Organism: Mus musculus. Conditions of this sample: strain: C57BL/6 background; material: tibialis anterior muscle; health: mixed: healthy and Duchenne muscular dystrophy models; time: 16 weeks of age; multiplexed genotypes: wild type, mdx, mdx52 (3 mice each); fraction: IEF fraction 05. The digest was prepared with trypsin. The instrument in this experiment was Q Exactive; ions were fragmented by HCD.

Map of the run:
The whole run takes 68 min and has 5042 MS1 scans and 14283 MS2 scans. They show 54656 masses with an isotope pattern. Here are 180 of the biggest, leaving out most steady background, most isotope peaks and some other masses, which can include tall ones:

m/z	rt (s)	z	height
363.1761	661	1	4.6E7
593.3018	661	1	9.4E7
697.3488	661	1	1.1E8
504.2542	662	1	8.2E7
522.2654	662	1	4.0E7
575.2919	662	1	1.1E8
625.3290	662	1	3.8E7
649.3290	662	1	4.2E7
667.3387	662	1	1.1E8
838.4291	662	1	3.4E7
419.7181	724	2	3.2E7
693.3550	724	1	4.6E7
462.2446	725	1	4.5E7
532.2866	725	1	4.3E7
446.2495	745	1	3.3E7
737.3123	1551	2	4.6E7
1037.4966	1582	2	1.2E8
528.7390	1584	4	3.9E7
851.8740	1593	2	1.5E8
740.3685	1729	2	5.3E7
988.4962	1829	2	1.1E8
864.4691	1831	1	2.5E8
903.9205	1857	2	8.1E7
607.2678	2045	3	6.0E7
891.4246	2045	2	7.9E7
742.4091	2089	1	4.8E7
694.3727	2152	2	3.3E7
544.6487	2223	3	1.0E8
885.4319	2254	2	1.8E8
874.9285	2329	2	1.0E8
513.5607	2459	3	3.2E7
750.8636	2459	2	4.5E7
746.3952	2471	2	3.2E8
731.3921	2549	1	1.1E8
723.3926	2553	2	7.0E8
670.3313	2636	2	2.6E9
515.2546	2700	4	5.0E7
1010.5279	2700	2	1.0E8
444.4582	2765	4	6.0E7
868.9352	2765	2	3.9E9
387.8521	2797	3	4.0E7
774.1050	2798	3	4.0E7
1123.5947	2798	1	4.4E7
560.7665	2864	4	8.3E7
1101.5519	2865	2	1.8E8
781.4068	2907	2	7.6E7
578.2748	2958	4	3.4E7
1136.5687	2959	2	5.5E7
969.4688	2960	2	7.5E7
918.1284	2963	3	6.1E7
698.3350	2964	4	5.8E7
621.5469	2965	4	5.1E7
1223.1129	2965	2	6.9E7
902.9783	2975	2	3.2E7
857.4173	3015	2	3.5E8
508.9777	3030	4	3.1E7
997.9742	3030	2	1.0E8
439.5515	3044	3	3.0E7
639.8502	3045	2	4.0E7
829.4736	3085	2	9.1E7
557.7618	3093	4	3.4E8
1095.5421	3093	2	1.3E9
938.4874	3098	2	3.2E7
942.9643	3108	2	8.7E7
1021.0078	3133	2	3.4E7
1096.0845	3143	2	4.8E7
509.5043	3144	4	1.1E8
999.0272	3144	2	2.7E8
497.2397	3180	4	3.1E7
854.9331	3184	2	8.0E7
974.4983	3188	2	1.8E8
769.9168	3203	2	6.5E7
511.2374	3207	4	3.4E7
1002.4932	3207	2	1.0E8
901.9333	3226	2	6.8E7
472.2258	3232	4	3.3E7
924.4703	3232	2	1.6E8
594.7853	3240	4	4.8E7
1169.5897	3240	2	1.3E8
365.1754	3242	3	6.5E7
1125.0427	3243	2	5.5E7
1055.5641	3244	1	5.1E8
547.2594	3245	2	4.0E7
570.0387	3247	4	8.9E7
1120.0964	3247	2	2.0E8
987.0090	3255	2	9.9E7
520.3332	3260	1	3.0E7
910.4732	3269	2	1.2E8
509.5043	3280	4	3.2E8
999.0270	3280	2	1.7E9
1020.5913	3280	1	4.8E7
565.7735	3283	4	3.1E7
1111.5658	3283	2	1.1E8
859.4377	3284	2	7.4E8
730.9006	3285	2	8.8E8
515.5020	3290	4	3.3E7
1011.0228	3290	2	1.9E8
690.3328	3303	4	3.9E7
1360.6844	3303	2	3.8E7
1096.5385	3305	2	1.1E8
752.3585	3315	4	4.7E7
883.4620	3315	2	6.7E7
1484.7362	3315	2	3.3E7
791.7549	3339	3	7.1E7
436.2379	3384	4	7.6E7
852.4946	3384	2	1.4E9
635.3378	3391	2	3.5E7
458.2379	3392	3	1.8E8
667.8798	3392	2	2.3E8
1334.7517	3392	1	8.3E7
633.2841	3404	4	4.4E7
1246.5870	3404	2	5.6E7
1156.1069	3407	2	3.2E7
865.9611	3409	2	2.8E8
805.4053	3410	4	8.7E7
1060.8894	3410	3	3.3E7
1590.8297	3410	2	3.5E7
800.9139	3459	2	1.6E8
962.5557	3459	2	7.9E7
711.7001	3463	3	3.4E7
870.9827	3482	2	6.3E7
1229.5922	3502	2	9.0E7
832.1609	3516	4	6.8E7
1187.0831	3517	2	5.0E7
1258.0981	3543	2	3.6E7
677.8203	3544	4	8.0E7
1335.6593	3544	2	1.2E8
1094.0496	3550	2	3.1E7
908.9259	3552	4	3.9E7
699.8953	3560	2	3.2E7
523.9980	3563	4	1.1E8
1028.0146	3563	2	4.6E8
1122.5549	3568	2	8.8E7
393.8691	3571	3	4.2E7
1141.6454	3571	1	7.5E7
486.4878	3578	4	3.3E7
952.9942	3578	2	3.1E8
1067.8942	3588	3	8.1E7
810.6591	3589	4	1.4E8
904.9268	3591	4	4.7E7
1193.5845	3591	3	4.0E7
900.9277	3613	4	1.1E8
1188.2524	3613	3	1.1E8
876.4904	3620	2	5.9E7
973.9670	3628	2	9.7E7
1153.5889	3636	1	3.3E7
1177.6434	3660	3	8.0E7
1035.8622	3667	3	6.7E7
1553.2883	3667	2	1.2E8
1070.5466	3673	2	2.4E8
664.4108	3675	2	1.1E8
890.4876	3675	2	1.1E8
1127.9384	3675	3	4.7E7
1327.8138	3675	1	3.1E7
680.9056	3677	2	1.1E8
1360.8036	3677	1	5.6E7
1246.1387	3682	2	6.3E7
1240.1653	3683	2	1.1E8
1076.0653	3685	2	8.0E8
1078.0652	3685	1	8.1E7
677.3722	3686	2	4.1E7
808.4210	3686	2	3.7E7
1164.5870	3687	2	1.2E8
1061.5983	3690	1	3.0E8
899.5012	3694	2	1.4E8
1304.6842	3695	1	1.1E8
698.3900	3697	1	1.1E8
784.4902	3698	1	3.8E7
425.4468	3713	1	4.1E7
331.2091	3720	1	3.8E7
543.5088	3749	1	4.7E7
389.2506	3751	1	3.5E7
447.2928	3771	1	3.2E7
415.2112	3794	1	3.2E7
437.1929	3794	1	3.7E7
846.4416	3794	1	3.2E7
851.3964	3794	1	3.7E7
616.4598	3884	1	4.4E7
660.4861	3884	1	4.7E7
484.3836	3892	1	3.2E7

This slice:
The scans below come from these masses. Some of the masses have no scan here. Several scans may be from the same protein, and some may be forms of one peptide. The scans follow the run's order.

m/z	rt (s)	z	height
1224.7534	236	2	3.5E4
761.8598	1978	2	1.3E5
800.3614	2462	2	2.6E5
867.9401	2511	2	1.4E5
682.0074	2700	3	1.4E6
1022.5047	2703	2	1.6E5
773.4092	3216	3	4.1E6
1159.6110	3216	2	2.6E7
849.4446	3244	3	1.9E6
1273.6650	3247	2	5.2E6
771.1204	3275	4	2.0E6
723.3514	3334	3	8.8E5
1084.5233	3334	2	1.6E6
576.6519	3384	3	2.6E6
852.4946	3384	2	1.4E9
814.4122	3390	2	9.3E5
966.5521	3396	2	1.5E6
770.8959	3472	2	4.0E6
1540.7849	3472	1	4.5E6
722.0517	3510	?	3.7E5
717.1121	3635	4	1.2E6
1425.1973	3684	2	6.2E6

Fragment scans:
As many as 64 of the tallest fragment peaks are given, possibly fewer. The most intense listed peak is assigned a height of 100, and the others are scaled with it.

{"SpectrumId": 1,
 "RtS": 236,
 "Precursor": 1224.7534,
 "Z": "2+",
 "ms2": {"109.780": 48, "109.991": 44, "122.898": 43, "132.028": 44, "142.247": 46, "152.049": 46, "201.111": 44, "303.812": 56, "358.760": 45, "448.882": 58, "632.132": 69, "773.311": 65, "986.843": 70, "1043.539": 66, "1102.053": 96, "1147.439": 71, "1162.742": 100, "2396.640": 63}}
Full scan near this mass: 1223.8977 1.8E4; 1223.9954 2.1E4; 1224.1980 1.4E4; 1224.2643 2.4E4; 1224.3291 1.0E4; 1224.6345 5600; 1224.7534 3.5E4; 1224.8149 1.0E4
Matched peaks: -
Top candidate: not identified

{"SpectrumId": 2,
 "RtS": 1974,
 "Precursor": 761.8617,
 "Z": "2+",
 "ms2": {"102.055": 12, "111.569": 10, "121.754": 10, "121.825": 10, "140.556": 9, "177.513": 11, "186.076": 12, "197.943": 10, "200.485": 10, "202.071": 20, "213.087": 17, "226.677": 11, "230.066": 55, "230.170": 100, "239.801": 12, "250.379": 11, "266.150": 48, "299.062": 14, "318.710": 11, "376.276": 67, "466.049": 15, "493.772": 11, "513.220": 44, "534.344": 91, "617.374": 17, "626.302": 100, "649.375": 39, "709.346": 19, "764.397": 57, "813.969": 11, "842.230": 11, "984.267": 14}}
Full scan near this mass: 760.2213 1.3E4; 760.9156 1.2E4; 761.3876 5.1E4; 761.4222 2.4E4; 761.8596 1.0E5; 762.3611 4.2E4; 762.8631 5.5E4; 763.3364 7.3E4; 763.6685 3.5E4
Matched peaks: -
Top candidate: none found

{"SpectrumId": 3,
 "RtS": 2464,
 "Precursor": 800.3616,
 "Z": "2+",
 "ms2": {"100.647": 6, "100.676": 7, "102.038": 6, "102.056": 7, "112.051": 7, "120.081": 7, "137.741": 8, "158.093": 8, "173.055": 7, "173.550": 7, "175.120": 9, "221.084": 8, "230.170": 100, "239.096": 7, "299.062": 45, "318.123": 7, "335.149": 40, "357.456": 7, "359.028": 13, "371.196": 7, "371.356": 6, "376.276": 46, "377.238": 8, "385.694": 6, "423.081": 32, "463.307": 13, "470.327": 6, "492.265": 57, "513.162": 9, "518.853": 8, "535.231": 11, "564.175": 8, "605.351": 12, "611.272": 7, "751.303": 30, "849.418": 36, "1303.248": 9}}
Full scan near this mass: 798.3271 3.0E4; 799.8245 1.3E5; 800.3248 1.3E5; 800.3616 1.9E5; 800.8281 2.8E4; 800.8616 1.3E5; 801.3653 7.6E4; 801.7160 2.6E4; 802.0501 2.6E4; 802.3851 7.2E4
Matched peaks:
y1 175.12
y2 335.15
y4 535.23
y6 751.30
b1 377.24
b2 492.27
b3 605.35
b5 849.42
y1-NH3 158.09
y2-NH3 318.12
imm E 102.06
imm F 120.08
intact tag 230.17
Top candidate: [TMT6plex]-FDIEDSEAEC[Carbamidomethyl]R
How sure: 99%
Source protein: Microtubule-actin cross-linking factor 1, isoforms 1/2/3/4 (Macf1, Q9QXZ0)

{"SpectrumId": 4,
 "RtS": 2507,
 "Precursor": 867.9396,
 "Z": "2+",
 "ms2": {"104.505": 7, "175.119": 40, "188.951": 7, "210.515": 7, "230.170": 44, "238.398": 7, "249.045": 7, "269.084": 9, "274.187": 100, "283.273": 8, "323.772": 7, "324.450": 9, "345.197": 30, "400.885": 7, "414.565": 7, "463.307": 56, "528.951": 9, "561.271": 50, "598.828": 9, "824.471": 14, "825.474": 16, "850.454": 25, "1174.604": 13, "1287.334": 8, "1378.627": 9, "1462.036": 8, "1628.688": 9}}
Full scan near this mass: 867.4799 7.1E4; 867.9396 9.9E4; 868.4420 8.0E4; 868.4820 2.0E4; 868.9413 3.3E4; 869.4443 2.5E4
Matched peaks:
y1 175.12
y2 274.19
y10 1174.60
b1 345.20
b3 561.27
intact tag 230.17
Top candidate: [TMT6plex]-DTDSLQSQIEDVR
How sure: 90%
Source protein: Microtubule-actin cross-linking factor 1, isoforms 1/2/3/4 (Macf1, Q9QXZ0)

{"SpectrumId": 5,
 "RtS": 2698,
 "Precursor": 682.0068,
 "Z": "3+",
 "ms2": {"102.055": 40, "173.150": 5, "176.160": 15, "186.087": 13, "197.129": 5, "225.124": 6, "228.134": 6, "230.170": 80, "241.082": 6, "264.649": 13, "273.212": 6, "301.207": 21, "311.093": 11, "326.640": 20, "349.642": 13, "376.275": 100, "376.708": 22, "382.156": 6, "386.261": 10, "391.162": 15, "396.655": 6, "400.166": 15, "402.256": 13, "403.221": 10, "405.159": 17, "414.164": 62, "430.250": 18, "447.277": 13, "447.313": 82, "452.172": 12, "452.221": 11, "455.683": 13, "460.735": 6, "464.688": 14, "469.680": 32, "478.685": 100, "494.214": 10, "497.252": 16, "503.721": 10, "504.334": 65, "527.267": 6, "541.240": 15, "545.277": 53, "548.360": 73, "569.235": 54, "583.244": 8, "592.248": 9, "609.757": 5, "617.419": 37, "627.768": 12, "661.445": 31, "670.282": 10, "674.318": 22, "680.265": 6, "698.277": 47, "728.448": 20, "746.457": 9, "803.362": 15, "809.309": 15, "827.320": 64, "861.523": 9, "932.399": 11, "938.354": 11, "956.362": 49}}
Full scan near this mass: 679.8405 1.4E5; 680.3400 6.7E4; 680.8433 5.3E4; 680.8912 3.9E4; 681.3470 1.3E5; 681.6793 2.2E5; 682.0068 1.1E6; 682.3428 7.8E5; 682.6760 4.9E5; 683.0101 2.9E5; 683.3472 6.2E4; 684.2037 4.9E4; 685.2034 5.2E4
Matched peaks:
y1 376.28
y2 447.31
y3 548.36
y4 661.45
y6 861.52
b1 301.21
b2 430.25
b3 569.24
b4 698.28
b5 827.32
b6 956.36
b4-H2O 680.27
b5-H2O 809.31
b6-H2O 938.35
a1 273.21
a2 402.26
a3 541.24
a4 670.28
int. NA 186.09
int. IN 228.13
imm E 102.06
intact tag 230.17
Top candidate: [TMT6plex]-AEDEEEINAELTAK[TMT6plex], carrying an aluminium ion in place of three protons (+23.958 Da) at an undetermined site
How sure: 90%
Source protein: Myosin-4 (Myh4, Q5SX39) (or a close relative)

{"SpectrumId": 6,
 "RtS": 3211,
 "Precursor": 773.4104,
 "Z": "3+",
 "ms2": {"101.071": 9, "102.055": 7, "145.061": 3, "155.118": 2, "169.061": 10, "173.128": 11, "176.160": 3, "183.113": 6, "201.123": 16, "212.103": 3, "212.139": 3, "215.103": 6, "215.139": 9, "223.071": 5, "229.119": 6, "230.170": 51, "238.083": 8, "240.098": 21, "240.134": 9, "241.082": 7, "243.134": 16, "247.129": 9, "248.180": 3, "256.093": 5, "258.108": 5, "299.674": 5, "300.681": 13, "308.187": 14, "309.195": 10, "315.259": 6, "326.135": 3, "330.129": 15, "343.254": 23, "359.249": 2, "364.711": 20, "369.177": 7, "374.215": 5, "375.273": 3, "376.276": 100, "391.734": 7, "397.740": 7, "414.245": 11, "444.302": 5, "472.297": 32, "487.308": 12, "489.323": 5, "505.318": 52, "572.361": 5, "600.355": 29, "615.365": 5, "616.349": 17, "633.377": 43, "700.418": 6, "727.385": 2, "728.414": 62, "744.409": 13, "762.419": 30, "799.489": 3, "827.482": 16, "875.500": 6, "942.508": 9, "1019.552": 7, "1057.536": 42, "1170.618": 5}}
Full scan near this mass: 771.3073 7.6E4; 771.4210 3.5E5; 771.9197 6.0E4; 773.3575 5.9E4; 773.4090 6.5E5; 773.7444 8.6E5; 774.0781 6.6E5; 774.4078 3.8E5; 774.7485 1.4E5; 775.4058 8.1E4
Matched peaks:
y1 376.28
y2 505.32
y3 633.38
y4 762.42
y5 875.50
y7 1019.55
b1 343.25
b2 472.30
b3 600.36
b4 728.41
b5 827.48
b6 942.51
b7 1057.54
b8 1170.62
y1-NH3 359.25
y2-H2O 487.31
y3-H2O 615.37
y3-NH3 616.35
y3-H2O++ 308.19
y4-H2O 744.41
a1 315.26
a2 444.30
a3 572.36
a4 700.42
a5 799.49
int. GS 145.06
int. SL-CO 173.13
int. SL-H2O 183.11
int. SL 201.12
int. VD 215.10
int. LE-CO 215.14
int. DL 229.12
int. EQ-H2O 240.10
int. LE 243.13
int. EQ 258.11
int. VDD 330.13
imm Q 101.07
imm E 102.06
intact tag 230.17
Top candidate: [TMT6plex]-LEQQVDDLEGSLEQEK[TMT6plex]
How sure: 99%
Source protein: Myosin-4 (Myh4, Q5SX39) (or a close relative)

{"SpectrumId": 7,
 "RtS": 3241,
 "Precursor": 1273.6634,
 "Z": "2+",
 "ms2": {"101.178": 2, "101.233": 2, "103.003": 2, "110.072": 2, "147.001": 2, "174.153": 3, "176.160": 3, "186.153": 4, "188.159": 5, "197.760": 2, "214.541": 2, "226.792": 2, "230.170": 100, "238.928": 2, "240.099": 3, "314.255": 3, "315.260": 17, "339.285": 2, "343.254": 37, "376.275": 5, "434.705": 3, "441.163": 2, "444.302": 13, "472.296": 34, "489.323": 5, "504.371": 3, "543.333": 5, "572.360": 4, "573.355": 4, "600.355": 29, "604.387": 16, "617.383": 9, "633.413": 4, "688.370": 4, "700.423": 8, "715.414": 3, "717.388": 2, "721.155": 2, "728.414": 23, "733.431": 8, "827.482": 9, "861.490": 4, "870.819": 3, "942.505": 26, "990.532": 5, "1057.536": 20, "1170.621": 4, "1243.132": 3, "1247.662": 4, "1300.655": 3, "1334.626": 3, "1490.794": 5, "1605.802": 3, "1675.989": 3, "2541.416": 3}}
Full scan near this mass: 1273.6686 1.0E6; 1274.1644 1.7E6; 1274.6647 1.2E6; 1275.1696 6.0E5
Against scan 6, the neutral mass is about 228.10 Da heavier. Shared peaks include that scan's b2, b3, b4, b5, b6, b7, b8 and y1. Shifted by that mass: that scan's y2 to 733.43 (y3 here), y3 to 861.49 (y4 here), y4 to 990.53 (y5 here), y7 to 1247.66 (y8 here).
Matched peaks:
y1 376.28
y2 604.39
y3 733.43
y4 861.49
y5 990.53
y8 1247.66
b1 343.25
b2 472.30
b3 600.36
b4 728.41
b5 827.48
b6 942.51
b7 1057.54
b8 1170.62
y3-H2O 715.41
a1 315.26
a2 444.30
a3 572.36
a4 700.42
intact tag 230.17
Top candidate: [TMT6plex]-LEQQVDDLEGSLEQEK[Succinyl]K[TMT6plex]
How sure: 90%
Source protein: Myosin-4 (Myh4, Q5SX39) (or a close relative)

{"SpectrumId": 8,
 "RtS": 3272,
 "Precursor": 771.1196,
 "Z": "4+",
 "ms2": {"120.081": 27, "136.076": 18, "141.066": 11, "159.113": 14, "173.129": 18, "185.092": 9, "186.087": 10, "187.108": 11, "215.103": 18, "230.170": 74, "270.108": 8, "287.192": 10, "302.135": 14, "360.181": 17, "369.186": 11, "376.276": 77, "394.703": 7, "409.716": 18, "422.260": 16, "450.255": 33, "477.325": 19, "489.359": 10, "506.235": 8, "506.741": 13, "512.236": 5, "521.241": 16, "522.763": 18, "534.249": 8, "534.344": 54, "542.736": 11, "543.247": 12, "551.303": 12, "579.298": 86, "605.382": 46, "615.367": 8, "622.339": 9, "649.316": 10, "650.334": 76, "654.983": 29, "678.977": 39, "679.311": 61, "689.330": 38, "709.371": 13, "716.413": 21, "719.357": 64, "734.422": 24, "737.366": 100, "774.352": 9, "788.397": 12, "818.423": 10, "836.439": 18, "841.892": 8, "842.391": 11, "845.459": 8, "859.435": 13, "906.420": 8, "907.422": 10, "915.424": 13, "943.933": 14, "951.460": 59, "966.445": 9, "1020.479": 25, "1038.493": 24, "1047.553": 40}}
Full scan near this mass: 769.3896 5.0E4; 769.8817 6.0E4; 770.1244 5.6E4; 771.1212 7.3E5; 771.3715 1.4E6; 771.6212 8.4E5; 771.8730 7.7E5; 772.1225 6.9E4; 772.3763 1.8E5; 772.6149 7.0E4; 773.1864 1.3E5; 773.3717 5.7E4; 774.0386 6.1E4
Matched peaks:
y1 376.28
y2 477.33
y3 534.34
y4 605.38
y5 734.42
y8 1047.55
y15++ 841.89
y16++ 915.42
b1 287.19
b2 450.26
b3 579.30
b4 650.33
b5 737.37
b6 836.44
b7 951.46
b8 1038.49
y5-H2O 716.41
y6-H2O 845.46
y16-H2O++ 906.42
b5-H2O 719.36
b6-H2O 818.42
b8-H2O 1020.48
a2 422.26
a3 551.30
a4 622.34
a5 709.37
int. SV-CO 159.11
int. PS 185.09
int. SV 187.11
int. VD 215.10
int. SVD 302.14
imm F 120.08
imm Y 136.08
intact tag 230.17
y15++ isotope 842.39
Top candidate: [TMT6plex]-GYEASVDSLTFGAVTGPDPSEEAGTK[TMT6plex] with a calcium ion in place of two protons (+37.947 Da) (unlocalised)
How sure: 90%
Source protein: Protein-glutamine gamma-glutamyltransferase 2 (Tgm2, P21981)

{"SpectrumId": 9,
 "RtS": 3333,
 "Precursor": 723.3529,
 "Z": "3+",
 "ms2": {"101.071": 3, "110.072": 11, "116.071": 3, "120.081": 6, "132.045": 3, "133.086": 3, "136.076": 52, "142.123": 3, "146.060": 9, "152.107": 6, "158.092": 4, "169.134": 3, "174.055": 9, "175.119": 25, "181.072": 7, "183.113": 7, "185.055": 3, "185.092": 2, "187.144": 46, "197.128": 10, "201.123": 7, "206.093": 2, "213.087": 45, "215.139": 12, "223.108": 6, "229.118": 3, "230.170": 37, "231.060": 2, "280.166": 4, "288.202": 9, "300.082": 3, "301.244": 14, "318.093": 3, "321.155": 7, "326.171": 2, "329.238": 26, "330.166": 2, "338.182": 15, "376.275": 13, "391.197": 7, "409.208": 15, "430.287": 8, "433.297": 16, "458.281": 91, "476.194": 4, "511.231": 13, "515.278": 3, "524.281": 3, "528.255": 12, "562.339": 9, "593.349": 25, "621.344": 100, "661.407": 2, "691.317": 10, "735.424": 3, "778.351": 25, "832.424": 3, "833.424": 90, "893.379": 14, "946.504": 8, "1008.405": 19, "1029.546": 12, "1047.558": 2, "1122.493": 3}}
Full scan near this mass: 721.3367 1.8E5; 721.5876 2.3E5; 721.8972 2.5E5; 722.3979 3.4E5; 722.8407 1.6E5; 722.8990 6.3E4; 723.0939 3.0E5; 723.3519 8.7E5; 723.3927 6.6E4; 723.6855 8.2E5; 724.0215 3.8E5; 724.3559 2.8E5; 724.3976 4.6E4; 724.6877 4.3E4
Matched peaks:
y1 175.12
y2 338.18
y3 528.26
y4 691.32
y5 778.35
y6 893.38
y7 1008.41
b1 329.24
b2 458.28
b3 621.34
b5 833.42
b6 946.50
b7 1047.56
y1-NH3 158.09
y2-NH3 321.16
y3-NH3 511.23
b7-H2O 1029.55
a1 301.24
a2 430.29
a3 593.35
int. PD-CO 185.09
int. LT-CO 187.14
int. LT-H2O 197.13
int. DL-CO 201.12
int. PD 213.09
int. LT 215.14
int. DL 229.12
int. DD 231.06
int. DDS-H2O 300.08
int. DDS 318.09
int. PDL 326.17
int. DLT 330.17
imm Y 136.08
intact tag 230.17
Top candidate: [TMT6plex]-VEYPDLTIDDSYW[Trp->Kynurenin]YR
How sure: 90%
Source protein: Laminin subunit alpha-2 (Lama2, Q60675)

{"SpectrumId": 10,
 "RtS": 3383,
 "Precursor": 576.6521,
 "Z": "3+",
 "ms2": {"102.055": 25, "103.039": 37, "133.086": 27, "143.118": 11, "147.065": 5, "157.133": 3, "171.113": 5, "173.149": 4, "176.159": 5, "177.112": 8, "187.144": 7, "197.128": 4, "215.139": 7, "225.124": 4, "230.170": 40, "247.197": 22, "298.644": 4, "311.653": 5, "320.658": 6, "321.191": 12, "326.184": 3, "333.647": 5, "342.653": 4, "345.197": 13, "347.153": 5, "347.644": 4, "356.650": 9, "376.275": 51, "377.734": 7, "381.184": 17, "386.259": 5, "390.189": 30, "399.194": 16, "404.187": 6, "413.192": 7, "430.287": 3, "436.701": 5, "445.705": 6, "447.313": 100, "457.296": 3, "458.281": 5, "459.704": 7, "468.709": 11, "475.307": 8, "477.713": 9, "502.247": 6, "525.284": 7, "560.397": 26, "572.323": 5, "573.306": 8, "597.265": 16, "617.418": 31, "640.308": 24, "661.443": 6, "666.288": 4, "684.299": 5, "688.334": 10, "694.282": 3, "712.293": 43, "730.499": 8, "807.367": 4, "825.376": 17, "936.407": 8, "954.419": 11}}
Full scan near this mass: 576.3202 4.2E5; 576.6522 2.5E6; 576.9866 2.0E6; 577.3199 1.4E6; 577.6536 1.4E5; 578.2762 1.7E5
Matched peaks:
y1 376.28
y2 447.31
y3 560.40
y4 661.44
b1 345.20
b2 458.28
b3 597.27
b4 712.29
b5 825.38
b6 954.42
b4-H2O 694.28
b5-H2O 807.37
b6-H2O 936.41
a2 430.29
a4 684.30
imm E 102.06
intact tag 230.17
Top candidate: [TMT6plex]-DIDDLELTLAK[TMT6plex] with an aluminium ion in place of three protons (+23.958 Da) (unlocalised)
How sure: 90%
Source protein: Myosin-4 (Myh4, Q5SX39) (or a close relative)

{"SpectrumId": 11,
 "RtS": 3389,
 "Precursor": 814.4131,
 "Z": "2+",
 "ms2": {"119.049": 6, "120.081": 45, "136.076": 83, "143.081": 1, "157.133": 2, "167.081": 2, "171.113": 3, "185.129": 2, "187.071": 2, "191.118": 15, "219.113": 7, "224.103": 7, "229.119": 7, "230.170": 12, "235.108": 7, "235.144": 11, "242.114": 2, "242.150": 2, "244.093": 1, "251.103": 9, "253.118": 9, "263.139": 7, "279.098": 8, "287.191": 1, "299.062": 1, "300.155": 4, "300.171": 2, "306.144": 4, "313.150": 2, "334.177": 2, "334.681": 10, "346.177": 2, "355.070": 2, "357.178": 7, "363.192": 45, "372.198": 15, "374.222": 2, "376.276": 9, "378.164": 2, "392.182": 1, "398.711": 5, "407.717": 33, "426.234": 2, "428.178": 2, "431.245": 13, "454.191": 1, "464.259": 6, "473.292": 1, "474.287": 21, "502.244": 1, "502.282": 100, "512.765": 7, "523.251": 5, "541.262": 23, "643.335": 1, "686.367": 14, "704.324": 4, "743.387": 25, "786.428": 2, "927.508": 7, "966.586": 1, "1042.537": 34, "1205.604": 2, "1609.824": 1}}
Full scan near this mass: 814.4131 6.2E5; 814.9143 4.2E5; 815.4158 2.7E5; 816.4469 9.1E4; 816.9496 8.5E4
Matched peaks:
y2 253.12
b1 287.19
b2 374.22
b3 431.25
b4 502.28
b6 686.37
b7 743.39
b9 927.51
b10 1042.54
b11 1205.60
y2-H2O 235.11
y3-H2O 306.14
a4 474.29
int. AL-CO 157.13
int. VA 171.11
int. AL 185.13
int. AF-CO 191.12
int. AF 219.11
int. PSG-H2O 224.10
int. LD 229.12
int. YV-CO 235.14
int. PSG 242.11
int. GAL 242.15
int. DY-CO 251.10
int. YV 263.14
int. DY 279.10
int. ALD 300.16
int. SGAP 313.15
int. YVA 334.18
int. GALD 357.18
int. DYV 378.16
int. LDY 392.18
int. PSGAL 426.23
int. PSGALD 541.26
imm F 120.08
imm Y 136.08
intact tag 230.17
Top candidate: [TMT6plex]-GSGAPSGALDYVAFS
How sure: 99%
Source protein: Alpha-actinin-3 (Actn3, O88990)

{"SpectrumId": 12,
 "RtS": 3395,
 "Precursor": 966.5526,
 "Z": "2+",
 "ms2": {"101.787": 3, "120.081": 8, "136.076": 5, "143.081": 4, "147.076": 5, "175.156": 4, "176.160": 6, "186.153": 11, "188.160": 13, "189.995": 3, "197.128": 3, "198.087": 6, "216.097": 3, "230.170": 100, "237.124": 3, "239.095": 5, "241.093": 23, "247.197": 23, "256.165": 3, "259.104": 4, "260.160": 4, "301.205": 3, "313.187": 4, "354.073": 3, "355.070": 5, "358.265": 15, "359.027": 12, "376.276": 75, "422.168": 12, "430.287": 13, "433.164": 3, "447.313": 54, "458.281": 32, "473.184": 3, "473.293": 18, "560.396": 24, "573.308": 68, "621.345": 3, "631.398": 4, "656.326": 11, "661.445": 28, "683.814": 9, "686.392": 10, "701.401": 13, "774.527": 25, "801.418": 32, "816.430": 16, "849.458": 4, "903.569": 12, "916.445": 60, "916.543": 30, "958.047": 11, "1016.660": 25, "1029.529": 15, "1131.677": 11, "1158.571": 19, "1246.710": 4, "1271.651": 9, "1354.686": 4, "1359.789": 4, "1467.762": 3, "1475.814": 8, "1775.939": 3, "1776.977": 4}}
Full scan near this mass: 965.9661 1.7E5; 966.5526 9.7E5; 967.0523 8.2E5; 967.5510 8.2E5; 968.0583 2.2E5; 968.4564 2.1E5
Compared with scan 10, the neutral mass is about 204.16 Da heavier. The peaks in common include scan 10's y1, y2, y3 and y4. Moved by the same mass: scan 10's b3 to 801.42 (b4 here), b4 to 916.45 (b5 here), b5 to 1029.53 (b6 here), b6 to 1158.57 (b7 here).
Matched peaks:
y1 376.28
y2 447.31
y3 560.40
y4 661.45
y5 774.53
y6 903.57
y7 1016.66
y8 1131.68
y9 1246.71
y10 1359.79
b1 458.28
b2 573.31
b3 686.39
b4 801.42
b5 916.45
b6 1029.53
b7 1158.57
b8 1271.65
y1-H2O 358.27
b9-H2O 1354.69
a1 430.29
int. DDLE 473.18
intact tag 230.17
Top candidate: [TMT6plex]-K[Succinyl]DIDDLELTLAK[TMT6plex]
How sure: 90%
Source protein: Myosin-4 (Myh4, Q5SX39) (or a close relative)

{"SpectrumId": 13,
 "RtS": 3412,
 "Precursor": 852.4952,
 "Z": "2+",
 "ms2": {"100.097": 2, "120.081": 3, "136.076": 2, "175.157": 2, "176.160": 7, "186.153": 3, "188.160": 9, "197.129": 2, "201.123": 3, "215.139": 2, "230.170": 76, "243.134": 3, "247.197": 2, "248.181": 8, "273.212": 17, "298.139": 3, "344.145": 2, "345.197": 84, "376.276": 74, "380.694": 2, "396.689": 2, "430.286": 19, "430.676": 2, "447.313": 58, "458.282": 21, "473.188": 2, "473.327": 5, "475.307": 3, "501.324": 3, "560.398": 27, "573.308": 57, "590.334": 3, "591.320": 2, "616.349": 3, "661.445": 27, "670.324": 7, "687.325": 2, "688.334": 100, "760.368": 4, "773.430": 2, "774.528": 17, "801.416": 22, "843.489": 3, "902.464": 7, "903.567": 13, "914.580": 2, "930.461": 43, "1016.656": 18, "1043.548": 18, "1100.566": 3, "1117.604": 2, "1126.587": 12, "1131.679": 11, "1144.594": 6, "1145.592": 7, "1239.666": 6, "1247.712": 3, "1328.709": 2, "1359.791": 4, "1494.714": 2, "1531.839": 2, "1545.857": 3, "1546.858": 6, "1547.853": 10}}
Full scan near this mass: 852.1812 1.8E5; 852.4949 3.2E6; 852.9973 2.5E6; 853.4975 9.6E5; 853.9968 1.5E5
Compared with scan 10, this peptide measures about 23.96 Da lighter. Shared peaks include scan 10's b1, b2, y1, y2, y3 and y4. Moved by the same mass: scan 10's b3 to 573.31, b4 to 688.33, b5 to 801.42, b6 to 930.46.
Matched peaks:
y1 376.28
y2 447.31
y3 560.40
y4 661.45
y5 774.53
y6 903.57
y7 1016.66
y8 1131.68
y10 1359.79
b1 345.20
b2 458.28
b3 573.31
b4 688.33
b5 801.42
b6 930.46
b7 1043.55
b8 1144.59
b10 1328.71
b4-H2O 670.32
b8-H2O 1126.59
b9-H2O 1239.67
a2 430.29
a6 902.46
prec-H2O++ 843.49
int. LT-H2O 197.13
int. LT 215.14
int. LE 243.13
int. IDD 344.15
int. DDLE 473.19
intact tag 230.17
b8 isotope 1145.59
Top candidate: [TMT6plex]-DIDDLELTLAK[TMT6plex]
How sure: 99%
Source protein: Myosin-4 (Myh4, Q5SX39) (or a close relative)

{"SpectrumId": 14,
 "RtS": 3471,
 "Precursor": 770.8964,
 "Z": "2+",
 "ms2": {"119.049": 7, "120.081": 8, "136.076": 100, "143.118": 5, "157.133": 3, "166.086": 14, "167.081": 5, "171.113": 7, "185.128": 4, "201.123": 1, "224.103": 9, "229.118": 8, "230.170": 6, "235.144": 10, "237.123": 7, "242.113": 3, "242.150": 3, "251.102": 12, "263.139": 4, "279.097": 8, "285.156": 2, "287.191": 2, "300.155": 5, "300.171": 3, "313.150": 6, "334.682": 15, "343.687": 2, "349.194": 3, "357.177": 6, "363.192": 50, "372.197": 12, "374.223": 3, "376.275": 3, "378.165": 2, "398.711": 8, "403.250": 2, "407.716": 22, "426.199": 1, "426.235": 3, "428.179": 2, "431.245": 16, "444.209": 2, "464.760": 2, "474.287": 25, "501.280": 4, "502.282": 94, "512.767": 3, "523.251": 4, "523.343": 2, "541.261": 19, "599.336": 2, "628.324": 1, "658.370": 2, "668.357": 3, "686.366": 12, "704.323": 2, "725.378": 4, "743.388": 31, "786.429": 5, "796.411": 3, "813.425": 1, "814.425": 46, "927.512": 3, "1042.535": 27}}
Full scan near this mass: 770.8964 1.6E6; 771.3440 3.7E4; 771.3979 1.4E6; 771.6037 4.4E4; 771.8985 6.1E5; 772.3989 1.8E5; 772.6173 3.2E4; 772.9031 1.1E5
Compared with scan 11, this peptide measures about 87.03 Da lighter. Shared peaks include scan 11's b1, b2, b3, b4, b6, b7, b9 and b10. Moved by the same mass: that scan's y2 to 166.09 (y1 here).
Matched peaks:
y1 166.09
y2 237.12
b1 287.19
b2 374.22
b3 431.25
b4 502.28
b5 599.34
b6 686.37
b7 743.39
b8 814.43
b9 927.51
b10 1042.54
b6-H2O 668.36
b7-H2O 725.38
b8-H2O 796.41
a3 403.25
a4 474.29
a6 658.37
a8 786.43
int. VA-CO 143.12
int. AL-CO 157.13
int. VA 171.11
int. AL 185.13
int. LD-CO 201.12
int. PSG-H2O 224.10
int. LD 229.12
int. YV-CO 235.14
int. PSG 242.11
int. GAL 242.15
int. DY-CO 251.10
int. YV 263.14
int. DY 279.10
int. ALD 300.16
int. SGAP 313.15
int. GALD 357.18
int. DYV 378.17
int. PSGAL 426.24
int. PSGALD 541.26
imm F 120.08
imm Y 136.08
intact tag 230.17
Top candidate: [TMT6plex]-GSGAPSGALDYVAF
How sure: 99%
Source protein: Alpha-actinin-3 (Actn3, O88990)

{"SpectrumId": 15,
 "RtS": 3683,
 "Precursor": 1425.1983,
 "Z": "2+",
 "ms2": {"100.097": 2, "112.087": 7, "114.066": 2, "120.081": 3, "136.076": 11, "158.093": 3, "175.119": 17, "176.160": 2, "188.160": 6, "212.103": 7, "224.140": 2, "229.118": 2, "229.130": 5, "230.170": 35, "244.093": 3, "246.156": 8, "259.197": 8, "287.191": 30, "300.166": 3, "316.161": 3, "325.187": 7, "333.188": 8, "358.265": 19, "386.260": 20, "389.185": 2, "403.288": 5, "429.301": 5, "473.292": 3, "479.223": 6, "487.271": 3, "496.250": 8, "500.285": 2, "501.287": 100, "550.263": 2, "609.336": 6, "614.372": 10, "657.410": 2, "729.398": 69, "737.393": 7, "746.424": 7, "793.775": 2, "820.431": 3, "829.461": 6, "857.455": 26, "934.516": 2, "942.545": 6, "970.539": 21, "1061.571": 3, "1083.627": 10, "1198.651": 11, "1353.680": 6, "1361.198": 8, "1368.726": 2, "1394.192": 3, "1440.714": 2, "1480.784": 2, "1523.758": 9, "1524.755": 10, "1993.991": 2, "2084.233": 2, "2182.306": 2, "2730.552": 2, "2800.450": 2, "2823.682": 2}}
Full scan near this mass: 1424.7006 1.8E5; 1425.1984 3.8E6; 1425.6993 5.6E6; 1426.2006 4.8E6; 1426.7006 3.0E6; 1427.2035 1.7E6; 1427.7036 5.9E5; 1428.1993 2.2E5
Matched peaks:
y1 175.12
y2 246.16
y3 333.19
y4 496.25
y5 609.34
y6 737.39
b1 287.19
b2 386.26
b3 501.29
b4 614.37
b5 729.40
b6 857.46
b7 970.54
b8 1083.63
b9 1198.65
y1-NH3 158.09
y2-NH3 229.13
y3-NH3 316.16
y4-NH3 479.22
y7-CH4SO 820.43
y9-CH4SO 1061.57
y11-CH4SO 1353.68
y12-CH4SO 1440.71
b11-CH4SO 1368.73
a1 259.20
a2 358.27
a3 473.29
a6 829.46
a7 942.55
int. DL 229.12
int. DQ 244.09
int. QLM[Oxidation] 389.19
imm R-NH3 112.09
imm Y 136.08
intact tag 230.17
Top candidate: [TMT6plex]-GVDLDQLLDM[Oxidation]SYEQLM[Oxidation]QLYSAR
How sure: 99%
Source protein: Small ribosomal subunit protein uS19 (Rps15, P62843)

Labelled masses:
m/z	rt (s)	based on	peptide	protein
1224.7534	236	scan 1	unknown	-
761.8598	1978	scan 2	unknown	-
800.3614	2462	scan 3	[TMT6plex]-FDIEDSEAEC[Carbamidomethyl]R	Macf1
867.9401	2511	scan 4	[TMT6plex]-DTDSLQSQIEDVR	Macf1
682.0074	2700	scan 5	[TMT6plex]-AEDEEEINAELTAK[TMT6plex], carrying an aluminium ion in place of three protons (+23.958 Da) at an undetermined site	Myh4 (or a close relative)
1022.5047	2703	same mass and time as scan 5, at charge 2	[TMT6plex]-AEDEEEINAELTAK[TMT6plex], carrying an aluminium ion in place of three protons (+23.958 Da) at an undetermined site	Myh4 (or a close relative)
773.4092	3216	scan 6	[TMT6plex]-LEQQVDDLEGSLEQEK[TMT6plex]	Myh4 (or a close relative)
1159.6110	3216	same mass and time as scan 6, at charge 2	[TMT6plex]-LEQQVDDLEGSLEQEK[TMT6plex]	Myh4 (or a close relative)
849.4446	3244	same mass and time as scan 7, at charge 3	[TMT6plex]-LEQQVDDLEGSLEQEK[Succinyl]K[TMT6plex]	Myh4 (or a close relative)
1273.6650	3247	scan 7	[TMT6plex]-LEQQVDDLEGSLEQEK[Succinyl]K[TMT6plex]	Myh4 (or a close relative)
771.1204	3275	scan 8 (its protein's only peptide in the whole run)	[TMT6plex]-GYEASVDSLTFGAVTGPDPSEEAGTK[TMT6plex] + a calcium ion in place of two protons (+37.947 Da) (site open)	Tgm2 (rests on one peptide)
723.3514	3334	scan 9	[TMT6plex]-VEYPDLTIDDSYW[Trp->Kynurenin]YR	Lama2
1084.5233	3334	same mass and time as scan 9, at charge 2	[TMT6plex]-VEYPDLTIDDSYW[Trp->Kynurenin]YR	Lama2
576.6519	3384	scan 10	[TMT6plex]-DIDDLELTLAK[TMT6plex], carrying an aluminium ion in place of three protons (+23.958 Da) at an undetermined site	Myh4 (or a close relative)
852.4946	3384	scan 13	[TMT6plex]-DIDDLELTLAK[TMT6plex]	Myh4 (or a close relative)
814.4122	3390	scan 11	[TMT6plex]-GSGAPSGALDYVAFS	Actn3
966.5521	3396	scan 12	[TMT6plex]-K[Succinyl]DIDDLELTLAK[TMT6plex]	Myh4 (or a close relative)
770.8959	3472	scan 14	[TMT6plex]-GSGAPSGALDYVAF	Actn3
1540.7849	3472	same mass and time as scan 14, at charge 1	[TMT6plex]-GSGAPSGALDYVAF	Actn3
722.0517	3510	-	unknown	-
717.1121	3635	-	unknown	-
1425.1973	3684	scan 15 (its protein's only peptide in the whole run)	[TMT6plex]-GVDLDQLLDM[Oxidation]SYEQLM[Oxidation]QLYSAR	Rps15 (rests on one peptide)

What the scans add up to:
- Scans 3 and 4: 2 peptides of Microtubule-actin cross-linking factor 1, isoforms 1/2/3/4 (Macf1, Q9QXZ0). These scans cover residues 5115-5127 and 5138-5148 of its 7354 residues.
- Scans 5, 6, 7, 10, 12 and 13: 5 peptides of Myosin-4 (Myh4, Q5SX39). These scans cover residues 930-943, 956-967 and 1031-1047 of its 1939 residues. Each could also come from a close relative.
- Scans 11 and 14: 2 peptides of Alpha-actinin-3 (Actn3, O88990). These scans cover residues 877-891 of its 900 residues.